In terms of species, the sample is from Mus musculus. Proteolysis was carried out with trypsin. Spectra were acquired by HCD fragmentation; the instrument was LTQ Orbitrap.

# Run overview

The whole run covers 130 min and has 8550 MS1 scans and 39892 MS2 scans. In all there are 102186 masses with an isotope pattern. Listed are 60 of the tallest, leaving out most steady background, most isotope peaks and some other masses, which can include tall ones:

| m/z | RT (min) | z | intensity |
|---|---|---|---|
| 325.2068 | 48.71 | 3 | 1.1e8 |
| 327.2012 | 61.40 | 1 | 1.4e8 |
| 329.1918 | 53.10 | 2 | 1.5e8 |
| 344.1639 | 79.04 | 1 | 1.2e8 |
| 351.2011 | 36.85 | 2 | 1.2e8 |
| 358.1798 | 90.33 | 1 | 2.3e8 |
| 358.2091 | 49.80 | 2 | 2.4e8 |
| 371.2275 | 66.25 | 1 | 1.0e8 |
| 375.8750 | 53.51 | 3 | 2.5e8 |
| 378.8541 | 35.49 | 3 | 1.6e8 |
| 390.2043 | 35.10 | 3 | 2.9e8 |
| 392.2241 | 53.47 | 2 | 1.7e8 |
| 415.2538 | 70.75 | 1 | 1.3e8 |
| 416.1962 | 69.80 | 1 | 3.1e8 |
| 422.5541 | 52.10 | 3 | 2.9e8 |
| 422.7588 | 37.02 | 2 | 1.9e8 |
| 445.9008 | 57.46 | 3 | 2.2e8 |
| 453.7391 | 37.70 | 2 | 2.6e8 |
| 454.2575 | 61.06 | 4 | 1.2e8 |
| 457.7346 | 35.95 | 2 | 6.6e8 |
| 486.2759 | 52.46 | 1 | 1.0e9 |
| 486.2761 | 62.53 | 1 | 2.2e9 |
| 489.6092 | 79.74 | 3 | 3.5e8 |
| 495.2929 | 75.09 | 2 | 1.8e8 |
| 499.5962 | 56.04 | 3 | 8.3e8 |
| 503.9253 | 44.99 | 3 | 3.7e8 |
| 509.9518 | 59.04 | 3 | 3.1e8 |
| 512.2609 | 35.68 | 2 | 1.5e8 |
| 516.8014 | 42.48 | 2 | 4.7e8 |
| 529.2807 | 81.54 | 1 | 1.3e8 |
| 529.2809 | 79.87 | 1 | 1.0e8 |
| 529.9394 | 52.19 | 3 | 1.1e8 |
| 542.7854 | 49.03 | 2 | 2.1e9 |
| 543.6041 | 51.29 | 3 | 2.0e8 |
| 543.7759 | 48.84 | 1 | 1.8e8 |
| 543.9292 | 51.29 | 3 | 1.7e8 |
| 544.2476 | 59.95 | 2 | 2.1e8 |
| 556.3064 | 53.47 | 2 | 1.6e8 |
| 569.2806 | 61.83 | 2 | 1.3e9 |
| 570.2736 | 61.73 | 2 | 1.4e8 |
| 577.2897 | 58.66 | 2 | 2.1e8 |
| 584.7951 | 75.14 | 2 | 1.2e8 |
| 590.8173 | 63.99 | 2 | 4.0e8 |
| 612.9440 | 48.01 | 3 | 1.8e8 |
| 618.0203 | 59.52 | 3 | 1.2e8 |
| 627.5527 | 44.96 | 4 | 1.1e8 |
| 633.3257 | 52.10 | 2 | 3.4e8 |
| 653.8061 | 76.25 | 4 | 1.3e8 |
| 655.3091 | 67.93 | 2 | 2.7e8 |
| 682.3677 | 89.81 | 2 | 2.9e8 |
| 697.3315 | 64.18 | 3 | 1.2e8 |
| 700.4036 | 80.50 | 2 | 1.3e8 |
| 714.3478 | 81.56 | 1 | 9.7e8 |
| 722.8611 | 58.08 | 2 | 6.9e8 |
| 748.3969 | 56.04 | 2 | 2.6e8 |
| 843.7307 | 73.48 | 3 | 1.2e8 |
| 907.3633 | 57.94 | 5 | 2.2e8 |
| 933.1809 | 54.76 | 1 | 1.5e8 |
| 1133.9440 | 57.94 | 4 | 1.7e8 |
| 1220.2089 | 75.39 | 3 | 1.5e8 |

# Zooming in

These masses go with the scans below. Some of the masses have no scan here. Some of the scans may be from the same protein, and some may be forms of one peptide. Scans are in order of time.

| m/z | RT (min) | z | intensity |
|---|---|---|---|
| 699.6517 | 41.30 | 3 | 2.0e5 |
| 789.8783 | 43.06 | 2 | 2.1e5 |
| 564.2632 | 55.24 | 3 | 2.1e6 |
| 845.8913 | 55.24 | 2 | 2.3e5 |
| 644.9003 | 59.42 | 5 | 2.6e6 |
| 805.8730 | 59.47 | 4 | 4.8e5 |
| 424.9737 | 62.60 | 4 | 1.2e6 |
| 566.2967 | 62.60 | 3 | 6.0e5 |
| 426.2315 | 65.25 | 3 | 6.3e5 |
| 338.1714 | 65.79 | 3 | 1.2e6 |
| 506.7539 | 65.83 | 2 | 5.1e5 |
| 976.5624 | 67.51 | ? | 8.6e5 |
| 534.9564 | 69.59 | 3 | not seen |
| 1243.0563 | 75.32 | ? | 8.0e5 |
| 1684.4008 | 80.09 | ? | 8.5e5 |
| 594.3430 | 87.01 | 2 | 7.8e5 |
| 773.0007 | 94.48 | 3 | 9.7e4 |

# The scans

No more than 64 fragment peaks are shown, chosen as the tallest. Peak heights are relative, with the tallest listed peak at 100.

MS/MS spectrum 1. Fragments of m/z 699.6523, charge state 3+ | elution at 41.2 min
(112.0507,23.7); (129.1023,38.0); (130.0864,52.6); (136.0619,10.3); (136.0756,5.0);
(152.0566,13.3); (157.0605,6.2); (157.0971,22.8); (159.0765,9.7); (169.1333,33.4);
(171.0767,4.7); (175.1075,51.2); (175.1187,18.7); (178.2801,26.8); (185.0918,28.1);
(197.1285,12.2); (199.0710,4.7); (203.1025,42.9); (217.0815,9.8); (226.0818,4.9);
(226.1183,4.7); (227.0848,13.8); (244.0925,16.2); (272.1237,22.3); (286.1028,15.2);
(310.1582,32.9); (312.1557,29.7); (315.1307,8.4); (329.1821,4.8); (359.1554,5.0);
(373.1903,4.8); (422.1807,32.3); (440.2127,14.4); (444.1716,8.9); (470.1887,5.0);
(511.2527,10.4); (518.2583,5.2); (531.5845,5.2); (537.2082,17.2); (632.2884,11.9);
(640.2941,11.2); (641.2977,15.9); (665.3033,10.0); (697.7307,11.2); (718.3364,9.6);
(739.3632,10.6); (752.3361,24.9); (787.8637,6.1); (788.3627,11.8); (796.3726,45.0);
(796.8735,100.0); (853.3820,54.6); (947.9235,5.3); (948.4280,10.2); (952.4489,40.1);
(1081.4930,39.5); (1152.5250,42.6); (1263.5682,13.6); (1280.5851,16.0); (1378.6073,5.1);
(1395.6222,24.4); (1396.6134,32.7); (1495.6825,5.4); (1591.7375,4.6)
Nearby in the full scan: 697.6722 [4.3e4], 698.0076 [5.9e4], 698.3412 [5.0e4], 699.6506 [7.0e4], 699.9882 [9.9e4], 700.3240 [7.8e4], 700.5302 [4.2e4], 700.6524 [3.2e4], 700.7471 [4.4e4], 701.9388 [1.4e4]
First choice: TTSSEPVDQAEVTSKDC[Carbamidomethyl]SR
Certainty: 99%
Source protein: Pre-mRNA-splicing regulator WTAP (Wtap, Q9ER69)
Assignments:
169.13,internal-PV-CO
175.11,a2
175.12,y1
185.09,b2-H2O
197.13,internal-PV
199.07,internal-SE-H2O
203.10,b2
217.08,internal-SE
244.09,internal-DQ
272.12,b3-H2O
312.16,internal-PVD
315.13,internal-DQA
359.16,b4-H2O
422.18,y3
440.21,internal-PVDQ
444.17,internal-DQAE
511.25,internal-PVDQA
537.21,y4
632.29,y11-NH3^2
640.29,internal-PVDQAE
665.30,y5
752.34,y6
787.86,y14-NH3^2
796.37,y14^2
853.38,y7
947.92,y17^2
948.43,y17^2 iso1
952.45,y8
1081.49,y9
1152.53,y10
1263.57,y11-NH3
1280.59,y11
1395.62,y12
1396.61,y12 iso1
1591.74,y14

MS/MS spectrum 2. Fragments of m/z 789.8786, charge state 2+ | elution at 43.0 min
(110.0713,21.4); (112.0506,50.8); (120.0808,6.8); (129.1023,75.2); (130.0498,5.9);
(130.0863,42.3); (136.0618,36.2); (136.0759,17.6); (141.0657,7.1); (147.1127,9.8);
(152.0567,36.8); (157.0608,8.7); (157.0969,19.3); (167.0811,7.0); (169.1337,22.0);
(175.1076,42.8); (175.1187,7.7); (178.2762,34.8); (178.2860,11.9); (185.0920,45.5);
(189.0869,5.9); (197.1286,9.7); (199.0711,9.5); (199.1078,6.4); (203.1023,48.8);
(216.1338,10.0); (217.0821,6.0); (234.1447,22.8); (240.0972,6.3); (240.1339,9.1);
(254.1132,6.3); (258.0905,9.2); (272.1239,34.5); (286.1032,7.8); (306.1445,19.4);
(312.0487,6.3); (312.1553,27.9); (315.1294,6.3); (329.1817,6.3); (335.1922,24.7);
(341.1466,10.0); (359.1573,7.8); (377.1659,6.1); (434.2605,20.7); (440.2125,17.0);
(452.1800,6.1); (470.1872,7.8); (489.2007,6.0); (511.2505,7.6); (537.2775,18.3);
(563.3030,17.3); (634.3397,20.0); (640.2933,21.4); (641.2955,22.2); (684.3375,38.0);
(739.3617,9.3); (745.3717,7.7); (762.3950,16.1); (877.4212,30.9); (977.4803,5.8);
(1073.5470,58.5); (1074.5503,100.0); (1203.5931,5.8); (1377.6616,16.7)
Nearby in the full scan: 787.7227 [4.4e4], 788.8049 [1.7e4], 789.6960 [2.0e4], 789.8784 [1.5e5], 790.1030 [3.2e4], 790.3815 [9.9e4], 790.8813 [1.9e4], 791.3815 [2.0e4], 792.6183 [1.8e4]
Relative to scan 1, this peptide measures about 518.19 Da lighter. The peaks in common include that scan's b2. Shifted by that mass: that scan's y5 to 147.11 (y1 here), y6 to 234.14 (y2 here), y7 to 335.19 (y3 here), y8 to 434.26 (y4 here), y9 to 563.30 (y5 here).
First choice: TTSSEPVDQAEVTSK
Certainty: 99%
Source protein: Pre-mRNA-splicing regulator WTAP (Wtap, Q9ER69)
Assignments:
129.10,y1-H2O
130.09,y1-NH3
147.11,y1
175.11,a2
185.09,b2-H2O
203.10,b2
216.13,y2-H2O
234.14,y2
272.12,b3-H2O
312.16,internal-PVD
315.13,internal-DQA
335.19,y3
359.16,b4-H2O
377.17,b4
434.26,y4
440.21,internal-PVDQ
511.25,internal-PVDQA
537.28,y10^2
563.30,y5
634.34,y6
640.29,internal-PVDQAE
745.37,y7-NH3
762.40,y7
877.42,y8
1073.55,y10

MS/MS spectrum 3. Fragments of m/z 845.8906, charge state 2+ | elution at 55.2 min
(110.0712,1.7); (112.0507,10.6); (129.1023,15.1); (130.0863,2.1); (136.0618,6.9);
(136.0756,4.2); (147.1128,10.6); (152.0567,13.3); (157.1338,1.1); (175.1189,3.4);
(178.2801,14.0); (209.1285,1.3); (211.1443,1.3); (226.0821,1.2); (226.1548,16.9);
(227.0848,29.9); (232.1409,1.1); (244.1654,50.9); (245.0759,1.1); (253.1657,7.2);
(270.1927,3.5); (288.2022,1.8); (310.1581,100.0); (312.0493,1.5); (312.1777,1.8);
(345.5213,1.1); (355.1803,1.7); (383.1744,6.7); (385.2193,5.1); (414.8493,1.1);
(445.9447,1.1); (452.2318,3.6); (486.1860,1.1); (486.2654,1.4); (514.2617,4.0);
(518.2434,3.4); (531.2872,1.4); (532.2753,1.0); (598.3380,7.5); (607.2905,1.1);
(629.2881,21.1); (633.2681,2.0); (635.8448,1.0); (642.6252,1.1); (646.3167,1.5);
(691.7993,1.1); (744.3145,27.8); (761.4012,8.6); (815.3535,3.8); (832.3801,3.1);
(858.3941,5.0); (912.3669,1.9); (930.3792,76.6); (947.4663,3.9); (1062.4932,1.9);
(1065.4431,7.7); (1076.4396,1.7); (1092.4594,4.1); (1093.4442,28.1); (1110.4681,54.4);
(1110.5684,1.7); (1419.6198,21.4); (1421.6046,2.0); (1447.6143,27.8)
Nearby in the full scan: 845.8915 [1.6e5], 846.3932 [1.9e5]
First choice: LRDEDDADYK[Biotin]PK
Certainty: 90%
Source protein: DNA topoisomerase 1 (Top1, Q04750)
Assignments:
129.10,y1-H2O
130.09,y1-NH3
136.08,Imm-Y
147.11,y1
226.15,y2-H2O
244.17,y2
245.08,internal-DE
253.17,b2-NH3
270.19,b2
385.22,b3
452.23,internal-K[Biotin]P
486.27,a4
514.26,b4
518.24,internal-YK[Biotin]
598.34,y3
629.29,b5
633.27,internal-DYK[Biotin]
744.31,b6
761.40,y4
815.35,b7
912.37,b8-H2O
930.38,b8
947.47,y6
1062.49,y7
1065.44,a9
1093.44,b9
1419.62,a10
1447.61,b10

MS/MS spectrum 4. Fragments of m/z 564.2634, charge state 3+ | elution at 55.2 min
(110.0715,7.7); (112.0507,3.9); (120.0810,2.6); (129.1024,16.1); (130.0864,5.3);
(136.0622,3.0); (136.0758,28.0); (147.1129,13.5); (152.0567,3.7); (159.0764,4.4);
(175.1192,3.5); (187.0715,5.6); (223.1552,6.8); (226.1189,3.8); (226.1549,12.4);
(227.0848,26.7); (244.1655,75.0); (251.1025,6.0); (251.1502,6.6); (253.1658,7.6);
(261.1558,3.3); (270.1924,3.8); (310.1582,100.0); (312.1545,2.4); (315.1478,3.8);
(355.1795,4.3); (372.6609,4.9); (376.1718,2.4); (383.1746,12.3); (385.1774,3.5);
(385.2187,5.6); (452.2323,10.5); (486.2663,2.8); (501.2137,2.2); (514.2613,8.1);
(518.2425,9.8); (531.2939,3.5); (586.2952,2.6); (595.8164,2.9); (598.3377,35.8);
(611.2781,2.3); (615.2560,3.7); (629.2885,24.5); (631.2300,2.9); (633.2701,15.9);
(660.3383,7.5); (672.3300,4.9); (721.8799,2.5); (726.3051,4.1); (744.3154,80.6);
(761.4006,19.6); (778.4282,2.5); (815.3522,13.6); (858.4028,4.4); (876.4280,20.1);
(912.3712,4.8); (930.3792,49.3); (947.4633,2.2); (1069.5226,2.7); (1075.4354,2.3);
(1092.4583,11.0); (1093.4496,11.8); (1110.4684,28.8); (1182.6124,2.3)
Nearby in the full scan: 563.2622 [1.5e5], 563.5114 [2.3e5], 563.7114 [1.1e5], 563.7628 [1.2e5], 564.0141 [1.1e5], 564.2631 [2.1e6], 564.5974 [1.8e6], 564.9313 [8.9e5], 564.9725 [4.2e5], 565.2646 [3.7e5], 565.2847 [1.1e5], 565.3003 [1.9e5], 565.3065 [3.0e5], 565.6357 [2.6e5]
Same neutral mass as scan 3, in a different charge state and at about the same time. Recurring here: that scan's b7, b8, b9, y1, y2, y3, y4 and y6.
First choice: LRDEDDADYK[Biotin]PK
Certainty: 90%
Source protein: DNA topoisomerase 1 (Top1, Q04750)
Assignments:
129.10,y1-H2O
130.09,y1-NH3
136.08,Imm-Y
147.11,y1
159.08,internal-DA-CO
187.07,internal-DA
226.15,y2-H2O
244.17,y2
253.17,b2-NH3
270.19,b2
315.15,b5^2
372.66,b6^2
385.22,b3
452.23,internal-K[Biotin]P
486.27,a4
514.26,b4
518.24,internal-YK[Biotin]
598.34,y3
611.28,b5-H2O
629.29,b5
633.27,internal-DYK[Biotin]
726.31,b6-H2O
744.32,b6
761.40,y4
815.35,b7
876.43,y5
912.37,b8-H2O
930.38,b8
947.46,y6
1075.44,b9-H2O
1093.45,b9

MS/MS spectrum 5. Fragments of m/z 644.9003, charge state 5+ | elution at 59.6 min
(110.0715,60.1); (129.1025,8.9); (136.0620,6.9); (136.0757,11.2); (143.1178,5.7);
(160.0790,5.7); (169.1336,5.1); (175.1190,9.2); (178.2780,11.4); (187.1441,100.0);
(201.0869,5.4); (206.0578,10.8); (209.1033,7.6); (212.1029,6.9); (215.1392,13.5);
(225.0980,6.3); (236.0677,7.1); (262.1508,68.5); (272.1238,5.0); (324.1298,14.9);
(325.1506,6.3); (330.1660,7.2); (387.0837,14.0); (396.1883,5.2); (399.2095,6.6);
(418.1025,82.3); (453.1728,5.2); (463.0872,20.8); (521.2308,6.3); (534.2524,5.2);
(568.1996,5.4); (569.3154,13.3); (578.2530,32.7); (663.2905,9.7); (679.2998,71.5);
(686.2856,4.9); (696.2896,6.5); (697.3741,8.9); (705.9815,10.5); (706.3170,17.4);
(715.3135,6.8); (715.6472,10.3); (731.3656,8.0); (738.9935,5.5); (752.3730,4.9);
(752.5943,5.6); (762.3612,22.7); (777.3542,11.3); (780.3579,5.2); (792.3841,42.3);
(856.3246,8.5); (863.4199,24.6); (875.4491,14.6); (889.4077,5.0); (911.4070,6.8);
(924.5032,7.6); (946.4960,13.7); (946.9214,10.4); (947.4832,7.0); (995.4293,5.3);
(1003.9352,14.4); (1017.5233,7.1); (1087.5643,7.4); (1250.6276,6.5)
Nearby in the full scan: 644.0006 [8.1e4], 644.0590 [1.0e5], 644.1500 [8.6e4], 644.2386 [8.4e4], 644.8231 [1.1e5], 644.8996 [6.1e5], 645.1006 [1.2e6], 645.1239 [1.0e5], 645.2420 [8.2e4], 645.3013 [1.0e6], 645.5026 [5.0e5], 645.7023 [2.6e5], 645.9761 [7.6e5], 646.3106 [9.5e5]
First choice: TLDAHEDKVWGLHC[Carbamidomethyl]SQLDDHAITGGSDSR
Certainty: 90%
Source protein: Transducin beta-like protein 3 (Tbl3, Q8C4J7)
Assignments:
110.07,Imm-H
175.12,y1
187.14,a2
209.10,internal-AH
215.14,b2
262.15,y2
324.13,internal-DAH
325.15,b6-H2O^2
330.17,b3
453.17,internal-DAHE
521.23,y5
578.25,y6
679.30,y7
792.38,y8
863.42,y9

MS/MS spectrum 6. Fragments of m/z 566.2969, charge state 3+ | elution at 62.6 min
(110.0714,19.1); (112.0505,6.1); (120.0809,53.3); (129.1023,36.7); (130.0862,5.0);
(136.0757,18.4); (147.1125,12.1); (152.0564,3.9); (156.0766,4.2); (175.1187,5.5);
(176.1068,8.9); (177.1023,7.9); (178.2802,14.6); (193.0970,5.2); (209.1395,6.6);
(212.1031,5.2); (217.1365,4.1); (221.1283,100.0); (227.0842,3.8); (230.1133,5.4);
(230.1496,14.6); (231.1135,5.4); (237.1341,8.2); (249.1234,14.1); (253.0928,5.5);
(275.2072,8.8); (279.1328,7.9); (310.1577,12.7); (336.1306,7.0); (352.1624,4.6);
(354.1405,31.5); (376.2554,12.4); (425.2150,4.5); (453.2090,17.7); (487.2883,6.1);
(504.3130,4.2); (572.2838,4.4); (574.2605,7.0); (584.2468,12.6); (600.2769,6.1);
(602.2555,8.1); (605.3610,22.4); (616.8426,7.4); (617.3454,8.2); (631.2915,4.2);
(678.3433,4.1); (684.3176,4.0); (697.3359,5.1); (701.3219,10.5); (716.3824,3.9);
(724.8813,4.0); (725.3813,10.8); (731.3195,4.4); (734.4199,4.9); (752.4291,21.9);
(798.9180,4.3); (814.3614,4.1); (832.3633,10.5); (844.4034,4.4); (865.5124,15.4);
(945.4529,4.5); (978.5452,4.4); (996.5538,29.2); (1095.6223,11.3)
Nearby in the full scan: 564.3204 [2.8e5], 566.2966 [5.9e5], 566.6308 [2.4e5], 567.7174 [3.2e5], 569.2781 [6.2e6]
First choice: TFTDHVMLFTQTKK
Certainty: 99%
Source protein: Probable ATP-dependent RNA helicase DDX27 (Ddx27, Q921N6)
Assignments:
110.07,Imm-H
120.08,Imm-F
129.10,y1-H2O
130.09,y1-NH3
147.11,y1
209.14,internal-HV-CO
212.10,internal-TQ-H2O
221.13,a2
230.11,internal-TQ
230.15,internal-TK
231.11,b2-H2O
237.13,internal-HV
249.12,b2
253.09,internal-DH
275.21,y2
336.13,internal-TDH-H2O
352.16,internal-DHV
354.14,internal-TDH
376.26,y3
453.21,internal-TDHV
487.29,y4-NH3
504.31,y4
574.26,a5
584.25,b5-H2O
602.26,b5
605.36,y5
616.84,y10^2
617.35,y10^2 iso1
701.32,b6
724.88,y12^2
734.42,y6-H2O
752.43,y6
814.36,b7-H2O
832.36,b7
865.51,y7
945.45,b8
978.55,y8-H2O
996.55,y8
1095.62,y9

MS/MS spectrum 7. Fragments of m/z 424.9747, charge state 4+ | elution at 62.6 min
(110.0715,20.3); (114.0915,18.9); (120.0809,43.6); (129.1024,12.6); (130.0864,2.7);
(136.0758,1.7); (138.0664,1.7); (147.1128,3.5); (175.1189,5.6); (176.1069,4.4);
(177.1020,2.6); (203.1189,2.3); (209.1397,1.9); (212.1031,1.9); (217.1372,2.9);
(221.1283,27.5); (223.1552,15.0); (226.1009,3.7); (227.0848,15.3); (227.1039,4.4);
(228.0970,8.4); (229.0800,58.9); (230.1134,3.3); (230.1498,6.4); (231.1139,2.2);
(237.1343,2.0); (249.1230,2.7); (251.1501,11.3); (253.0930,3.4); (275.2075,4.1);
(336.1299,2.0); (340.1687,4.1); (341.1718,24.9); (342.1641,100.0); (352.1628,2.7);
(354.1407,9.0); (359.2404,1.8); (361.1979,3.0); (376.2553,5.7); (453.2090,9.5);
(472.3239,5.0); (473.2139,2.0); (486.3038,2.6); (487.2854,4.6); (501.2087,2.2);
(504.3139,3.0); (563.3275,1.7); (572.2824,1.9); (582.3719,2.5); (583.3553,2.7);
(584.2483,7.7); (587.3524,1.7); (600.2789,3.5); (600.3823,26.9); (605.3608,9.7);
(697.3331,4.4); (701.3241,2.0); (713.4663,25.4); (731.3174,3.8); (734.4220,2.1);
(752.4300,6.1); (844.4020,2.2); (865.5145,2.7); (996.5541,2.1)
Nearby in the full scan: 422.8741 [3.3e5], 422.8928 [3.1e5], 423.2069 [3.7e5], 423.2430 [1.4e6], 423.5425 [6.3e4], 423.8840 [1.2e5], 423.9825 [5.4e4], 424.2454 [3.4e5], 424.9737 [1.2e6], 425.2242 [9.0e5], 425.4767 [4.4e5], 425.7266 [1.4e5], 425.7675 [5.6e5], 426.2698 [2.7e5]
The same neutral mass as scan 6, in a different charge state and at about the same time. Shared peaks include scan 6's y1, y2, y3, y4, y5, y6, y7 and y8.
First choice: TFTDHVMLFTQTKK
Certainty: 99%
Source protein: Probable ATP-dependent RNA helicase DDX27 (Ddx27, Q921N6)
Assignments:
110.07,Imm-H
120.08,Imm-F
129.10,y1-H2O
130.09,y1-NH3
147.11,y1
209.14,internal-HV-CO
212.10,internal-TQ-H2O
221.13,a2
230.11,internal-TQ
230.15,internal-TK
231.11,b2-H2O
237.13,internal-HV
249.12,b2
253.09,internal-DH
275.21,y2
336.13,internal-TDH-H2O
342.16,b6-H2O^2
352.16,internal-DHV
354.14,internal-TDH
376.26,y3
453.21,internal-TDHV
486.30,y4-H2O
487.29,y4-NH3
501.21,internal-FTDH
504.31,y4
584.25,b5-H2O
587.35,y5-H2O
605.36,y5
701.32,b6
734.42,y6-H2O
752.43,y6
865.51,y7
996.55,y8

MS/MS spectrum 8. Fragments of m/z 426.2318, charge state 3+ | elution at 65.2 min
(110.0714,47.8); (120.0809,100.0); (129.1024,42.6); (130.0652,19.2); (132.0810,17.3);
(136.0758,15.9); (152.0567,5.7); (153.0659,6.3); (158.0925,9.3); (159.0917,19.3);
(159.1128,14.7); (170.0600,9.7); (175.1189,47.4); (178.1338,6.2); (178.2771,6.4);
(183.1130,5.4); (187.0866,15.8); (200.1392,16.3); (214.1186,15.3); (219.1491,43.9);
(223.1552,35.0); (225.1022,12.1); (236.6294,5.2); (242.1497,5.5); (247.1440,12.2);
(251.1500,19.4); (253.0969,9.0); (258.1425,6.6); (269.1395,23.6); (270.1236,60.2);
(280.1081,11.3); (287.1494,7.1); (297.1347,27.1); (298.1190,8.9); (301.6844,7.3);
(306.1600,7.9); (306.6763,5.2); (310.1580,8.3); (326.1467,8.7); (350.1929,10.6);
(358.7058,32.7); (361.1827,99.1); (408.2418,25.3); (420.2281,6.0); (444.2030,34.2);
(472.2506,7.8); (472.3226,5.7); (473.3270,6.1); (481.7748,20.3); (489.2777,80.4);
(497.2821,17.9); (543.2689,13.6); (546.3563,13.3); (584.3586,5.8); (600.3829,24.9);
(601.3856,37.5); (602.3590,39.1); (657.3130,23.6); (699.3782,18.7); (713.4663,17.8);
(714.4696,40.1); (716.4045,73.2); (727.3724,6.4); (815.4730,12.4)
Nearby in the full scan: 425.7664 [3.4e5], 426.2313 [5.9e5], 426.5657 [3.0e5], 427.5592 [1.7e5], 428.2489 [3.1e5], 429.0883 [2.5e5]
First choice: QWFVNLKGER
Certainty: 99%
Source protein: PAX3- and PAX7-binding protein 1 (Paxbp1, P58501)
Assignments:
120.08,Imm-F
158.09,y1-NH3
159.09,Imm-W
175.12,y1
214.12,internal-VN
219.15,internal-FV-CO
236.63,y4-NH3^2
247.14,internal-FV
287.15,a2
297.13,b2-H2O
298.12,b2-NH3
301.68,y5^2
350.19,y6-NH3^2
358.71,y6^2
361.18,y3
408.24,y7^2
420.23,parent-H2O^3
444.20,b3-H2O
472.25,y4-NH3
481.77,y8^2
489.28,y4
543.27,b4-H2O
602.36,y5
657.31,b5-H2O
699.38,y6-NH3
716.40,y6
815.47,y7

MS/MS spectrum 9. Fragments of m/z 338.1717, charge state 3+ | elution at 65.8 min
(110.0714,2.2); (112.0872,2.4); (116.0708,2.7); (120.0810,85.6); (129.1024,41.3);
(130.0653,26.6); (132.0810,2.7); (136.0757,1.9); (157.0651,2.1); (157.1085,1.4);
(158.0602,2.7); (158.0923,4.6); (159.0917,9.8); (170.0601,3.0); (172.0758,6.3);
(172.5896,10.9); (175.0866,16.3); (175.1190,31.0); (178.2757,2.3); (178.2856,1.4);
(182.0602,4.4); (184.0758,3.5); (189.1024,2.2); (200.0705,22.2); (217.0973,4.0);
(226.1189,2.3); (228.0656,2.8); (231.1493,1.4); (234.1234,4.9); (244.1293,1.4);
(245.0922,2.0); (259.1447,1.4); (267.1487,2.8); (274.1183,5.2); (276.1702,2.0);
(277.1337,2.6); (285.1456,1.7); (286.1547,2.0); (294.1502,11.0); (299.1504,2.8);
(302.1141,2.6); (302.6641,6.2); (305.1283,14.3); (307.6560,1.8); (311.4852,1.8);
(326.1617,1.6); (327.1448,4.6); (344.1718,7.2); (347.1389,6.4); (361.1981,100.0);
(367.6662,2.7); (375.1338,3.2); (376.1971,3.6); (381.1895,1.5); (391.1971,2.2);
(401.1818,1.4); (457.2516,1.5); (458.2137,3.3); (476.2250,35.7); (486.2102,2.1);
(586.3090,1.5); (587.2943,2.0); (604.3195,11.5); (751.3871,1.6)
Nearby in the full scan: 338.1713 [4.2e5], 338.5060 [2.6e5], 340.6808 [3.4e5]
First choice: NFFKDWR
Certainty: 99%
Source protein: DNA topoisomerase 1 (Top1, Q04750)
Assignments:
112.09,Imm-R-NH3
120.08,Imm-F
157.11,y1-H2O
158.09,y1-NH3
159.09,Imm-W
172.59,y2-NH3^2
175.12,y1
234.12,a2
244.13,internal-KD
245.09,b2-NH3
274.12,internal-DW-CO
276.17,internal-FK
294.15,y4-NH3^2
302.11,internal-DW
302.66,y4^2
344.17,y2-NH3
361.20,y2
376.20,y5^2
381.19,a3
391.20,internal-FKD
458.21,y3-H2O
476.23,y3
586.31,y4-H2O
587.29,y4-NH3
604.32,y4
751.39,y5

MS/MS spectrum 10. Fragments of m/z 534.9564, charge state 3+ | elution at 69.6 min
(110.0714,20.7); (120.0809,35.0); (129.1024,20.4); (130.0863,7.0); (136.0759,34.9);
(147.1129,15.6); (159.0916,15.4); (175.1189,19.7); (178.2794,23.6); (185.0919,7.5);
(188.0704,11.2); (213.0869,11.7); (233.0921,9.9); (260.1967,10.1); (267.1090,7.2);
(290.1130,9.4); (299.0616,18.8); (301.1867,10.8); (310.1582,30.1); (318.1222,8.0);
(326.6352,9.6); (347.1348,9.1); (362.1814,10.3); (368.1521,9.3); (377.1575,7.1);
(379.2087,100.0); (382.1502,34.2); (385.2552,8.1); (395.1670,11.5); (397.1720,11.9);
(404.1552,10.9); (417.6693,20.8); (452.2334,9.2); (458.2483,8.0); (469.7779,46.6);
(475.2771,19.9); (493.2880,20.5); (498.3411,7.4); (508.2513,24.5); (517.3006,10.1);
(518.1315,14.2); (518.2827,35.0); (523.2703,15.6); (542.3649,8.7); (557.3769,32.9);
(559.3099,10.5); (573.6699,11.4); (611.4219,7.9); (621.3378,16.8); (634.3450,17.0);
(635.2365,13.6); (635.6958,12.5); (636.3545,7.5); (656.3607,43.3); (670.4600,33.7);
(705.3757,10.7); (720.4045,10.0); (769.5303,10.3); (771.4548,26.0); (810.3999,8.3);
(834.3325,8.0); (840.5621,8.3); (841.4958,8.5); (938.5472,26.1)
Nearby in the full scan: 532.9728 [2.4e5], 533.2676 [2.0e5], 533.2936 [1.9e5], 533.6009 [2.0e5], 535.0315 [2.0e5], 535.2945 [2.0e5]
First choice: HC[Carbamidomethyl]HEAQAVLGVLLR
Certainty: 90%
Source protein: Transducin beta-like protein 3 (Tbl3, Q8C4J7)
Assignments:
110.07,Imm-H
175.12,y1
318.12,b5^2
382.15,b6^2
417.67,b7^2
557.38,y5
635.24,b5
670.46,y6
769.53,y7
834.33,b7
840.56,y8

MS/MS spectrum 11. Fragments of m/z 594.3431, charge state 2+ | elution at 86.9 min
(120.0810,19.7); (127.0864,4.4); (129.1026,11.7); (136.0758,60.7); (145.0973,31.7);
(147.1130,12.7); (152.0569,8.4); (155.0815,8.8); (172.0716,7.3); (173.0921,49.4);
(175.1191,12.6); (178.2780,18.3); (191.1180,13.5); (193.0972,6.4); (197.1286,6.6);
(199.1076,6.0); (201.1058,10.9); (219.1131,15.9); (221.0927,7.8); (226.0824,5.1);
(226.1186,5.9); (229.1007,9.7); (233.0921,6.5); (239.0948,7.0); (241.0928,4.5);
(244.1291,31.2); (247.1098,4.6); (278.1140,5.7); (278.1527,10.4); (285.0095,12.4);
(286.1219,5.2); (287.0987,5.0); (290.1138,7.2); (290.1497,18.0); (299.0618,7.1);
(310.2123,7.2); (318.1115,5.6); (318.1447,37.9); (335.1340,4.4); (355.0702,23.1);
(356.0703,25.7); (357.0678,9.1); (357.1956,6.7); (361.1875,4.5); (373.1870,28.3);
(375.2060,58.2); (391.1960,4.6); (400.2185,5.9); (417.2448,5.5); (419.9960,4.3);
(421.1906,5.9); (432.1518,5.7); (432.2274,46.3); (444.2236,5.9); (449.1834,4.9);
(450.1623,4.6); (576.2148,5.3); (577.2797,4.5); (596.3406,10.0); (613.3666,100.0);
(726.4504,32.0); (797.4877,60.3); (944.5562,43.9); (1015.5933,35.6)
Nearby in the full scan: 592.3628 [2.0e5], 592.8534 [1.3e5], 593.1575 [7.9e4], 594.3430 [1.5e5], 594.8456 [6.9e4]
First choice: TAAFALPVLER
Certainty: 99%
Source protein: Probable ATP-dependent RNA helicase DDX27 (Ddx27, Q921N6)
Assignments:
120.08,Imm-F
145.10,a2
155.08,b2-H2O
173.09,b2
175.12,y1
191.12,internal-AF-CO
197.13,internal-PV
219.11,internal-AF
226.12,b3-H2O
244.13,b3
290.15,internal-AAF
310.21,internal-LPV
361.19,internal-AAFA
373.19,b4-H2O
391.20,b4
400.22,y3-NH3
417.24,y3
444.22,b5-H2O
596.34,y5-NH3
613.37,y5
726.45,y6
797.49,y7
944.56,y8
1015.59,y9

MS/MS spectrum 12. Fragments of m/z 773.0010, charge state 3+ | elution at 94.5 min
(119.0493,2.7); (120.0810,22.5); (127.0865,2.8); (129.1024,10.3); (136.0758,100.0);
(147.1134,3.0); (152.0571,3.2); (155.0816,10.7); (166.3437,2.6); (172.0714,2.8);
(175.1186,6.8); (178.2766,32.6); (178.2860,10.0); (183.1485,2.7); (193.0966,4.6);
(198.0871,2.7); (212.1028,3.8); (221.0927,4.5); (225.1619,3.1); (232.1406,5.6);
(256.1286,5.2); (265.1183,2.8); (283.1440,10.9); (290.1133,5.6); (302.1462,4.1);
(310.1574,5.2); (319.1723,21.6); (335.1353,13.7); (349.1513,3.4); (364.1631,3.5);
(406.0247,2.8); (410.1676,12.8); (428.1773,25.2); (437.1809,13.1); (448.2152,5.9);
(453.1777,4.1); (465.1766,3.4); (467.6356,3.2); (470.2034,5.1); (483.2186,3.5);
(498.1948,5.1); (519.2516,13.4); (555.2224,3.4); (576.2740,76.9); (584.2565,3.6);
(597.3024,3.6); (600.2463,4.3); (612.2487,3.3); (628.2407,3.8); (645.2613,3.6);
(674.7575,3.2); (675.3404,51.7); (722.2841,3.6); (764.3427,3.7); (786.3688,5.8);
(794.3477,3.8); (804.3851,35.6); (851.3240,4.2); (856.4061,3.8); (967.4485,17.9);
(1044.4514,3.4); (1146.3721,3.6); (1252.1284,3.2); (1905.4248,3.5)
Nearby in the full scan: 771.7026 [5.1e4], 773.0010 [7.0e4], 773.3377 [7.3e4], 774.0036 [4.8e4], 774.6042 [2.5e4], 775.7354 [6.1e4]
First choice: YGNYFFPGTGDMYEVGAESGR
Certainty: 99%
Source protein: Histone deacetylase 3 (Hdac3, O88895)
Assignments:
120.08,Imm-F
127.09,internal-PG-CO
136.08,Imm-Y
155.08,internal-PG
172.07,internal-GN
175.12,y1
193.10,a2
221.09,b2
232.14,y2
256.13,internal-PGT
302.15,y3-NH3
319.17,y3
335.14,b3
428.18,internal-PGTGD
448.22,y4
470.20,a4
498.19,b4
519.25,y5
576.27,y6
628.24,b5-NH3
645.26,b5
675.34,y7
786.37,y8-H2O
804.39,y8
967.45,y9

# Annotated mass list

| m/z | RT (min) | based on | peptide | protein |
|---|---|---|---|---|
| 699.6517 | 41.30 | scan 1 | TTSSEPVDQAEVTSKDC[Carbamidomethyl]SR | Wtap |
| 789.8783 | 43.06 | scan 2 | TTSSEPVDQAEVTSK | Wtap |
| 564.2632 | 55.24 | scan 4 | LRDEDDADYK[Biotin]PK | Top1 |
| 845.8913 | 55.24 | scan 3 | LRDEDDADYK[Biotin]PK | Top1 |
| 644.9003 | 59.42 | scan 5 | TLDAHEDKVWGLHC[Carbamidomethyl]SQLDDHAITGGSDSR | Tbl3 |
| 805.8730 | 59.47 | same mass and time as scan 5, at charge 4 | TLDAHEDKVWGLHC[Carbamidomethyl]SQLDDHAITGGSDSR | Tbl3 |
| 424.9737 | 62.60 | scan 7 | TFTDHVMLFTQTKK | Ddx27 |
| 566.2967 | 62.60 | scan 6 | TFTDHVMLFTQTKK | Ddx27 |
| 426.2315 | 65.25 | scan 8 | QWFVNLKGER | Paxbp1 |
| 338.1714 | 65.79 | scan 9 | NFFKDWR | Top1 |
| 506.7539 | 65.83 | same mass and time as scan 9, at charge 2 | NFFKDWR | Top1 |
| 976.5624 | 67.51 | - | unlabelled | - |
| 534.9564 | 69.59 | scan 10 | HC[Carbamidomethyl]HEAQAVLGVLLR | Tbl3 |
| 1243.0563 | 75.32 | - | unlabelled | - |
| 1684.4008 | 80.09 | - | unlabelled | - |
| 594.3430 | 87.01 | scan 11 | TAAFALPVLER | Ddx27 |
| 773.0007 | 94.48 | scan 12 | YGNYFFPGTGDMYEVGAESGR | Hdac3 |

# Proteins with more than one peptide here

- Scans 1 and 2: 2 peptides of Pre-mRNA-splicing regulator WTAP (Wtap, Q9ER69). These scans cover residues 254-272 of its 396 residues.
- Scans 3, 4 and 9: 2 peptides of DNA topoisomerase 1 (Top1, Q04750). These scans cover residues 141-152 and 279-285 of its 767 residues.
- Scans 5 and 10: 2 peptides of Transducin beta-like protein 3 (Tbl3, Q8C4J7). These scans cover residues 600-628 and 727-740 of its 801 residues.
- Scans 6, 7 and 11: 2 peptides of Probable ATP-dependent RNA helicase DDX27 (Ddx27, Q921N6). These scans cover residues 235-245 and 427-440 of its 760 residues.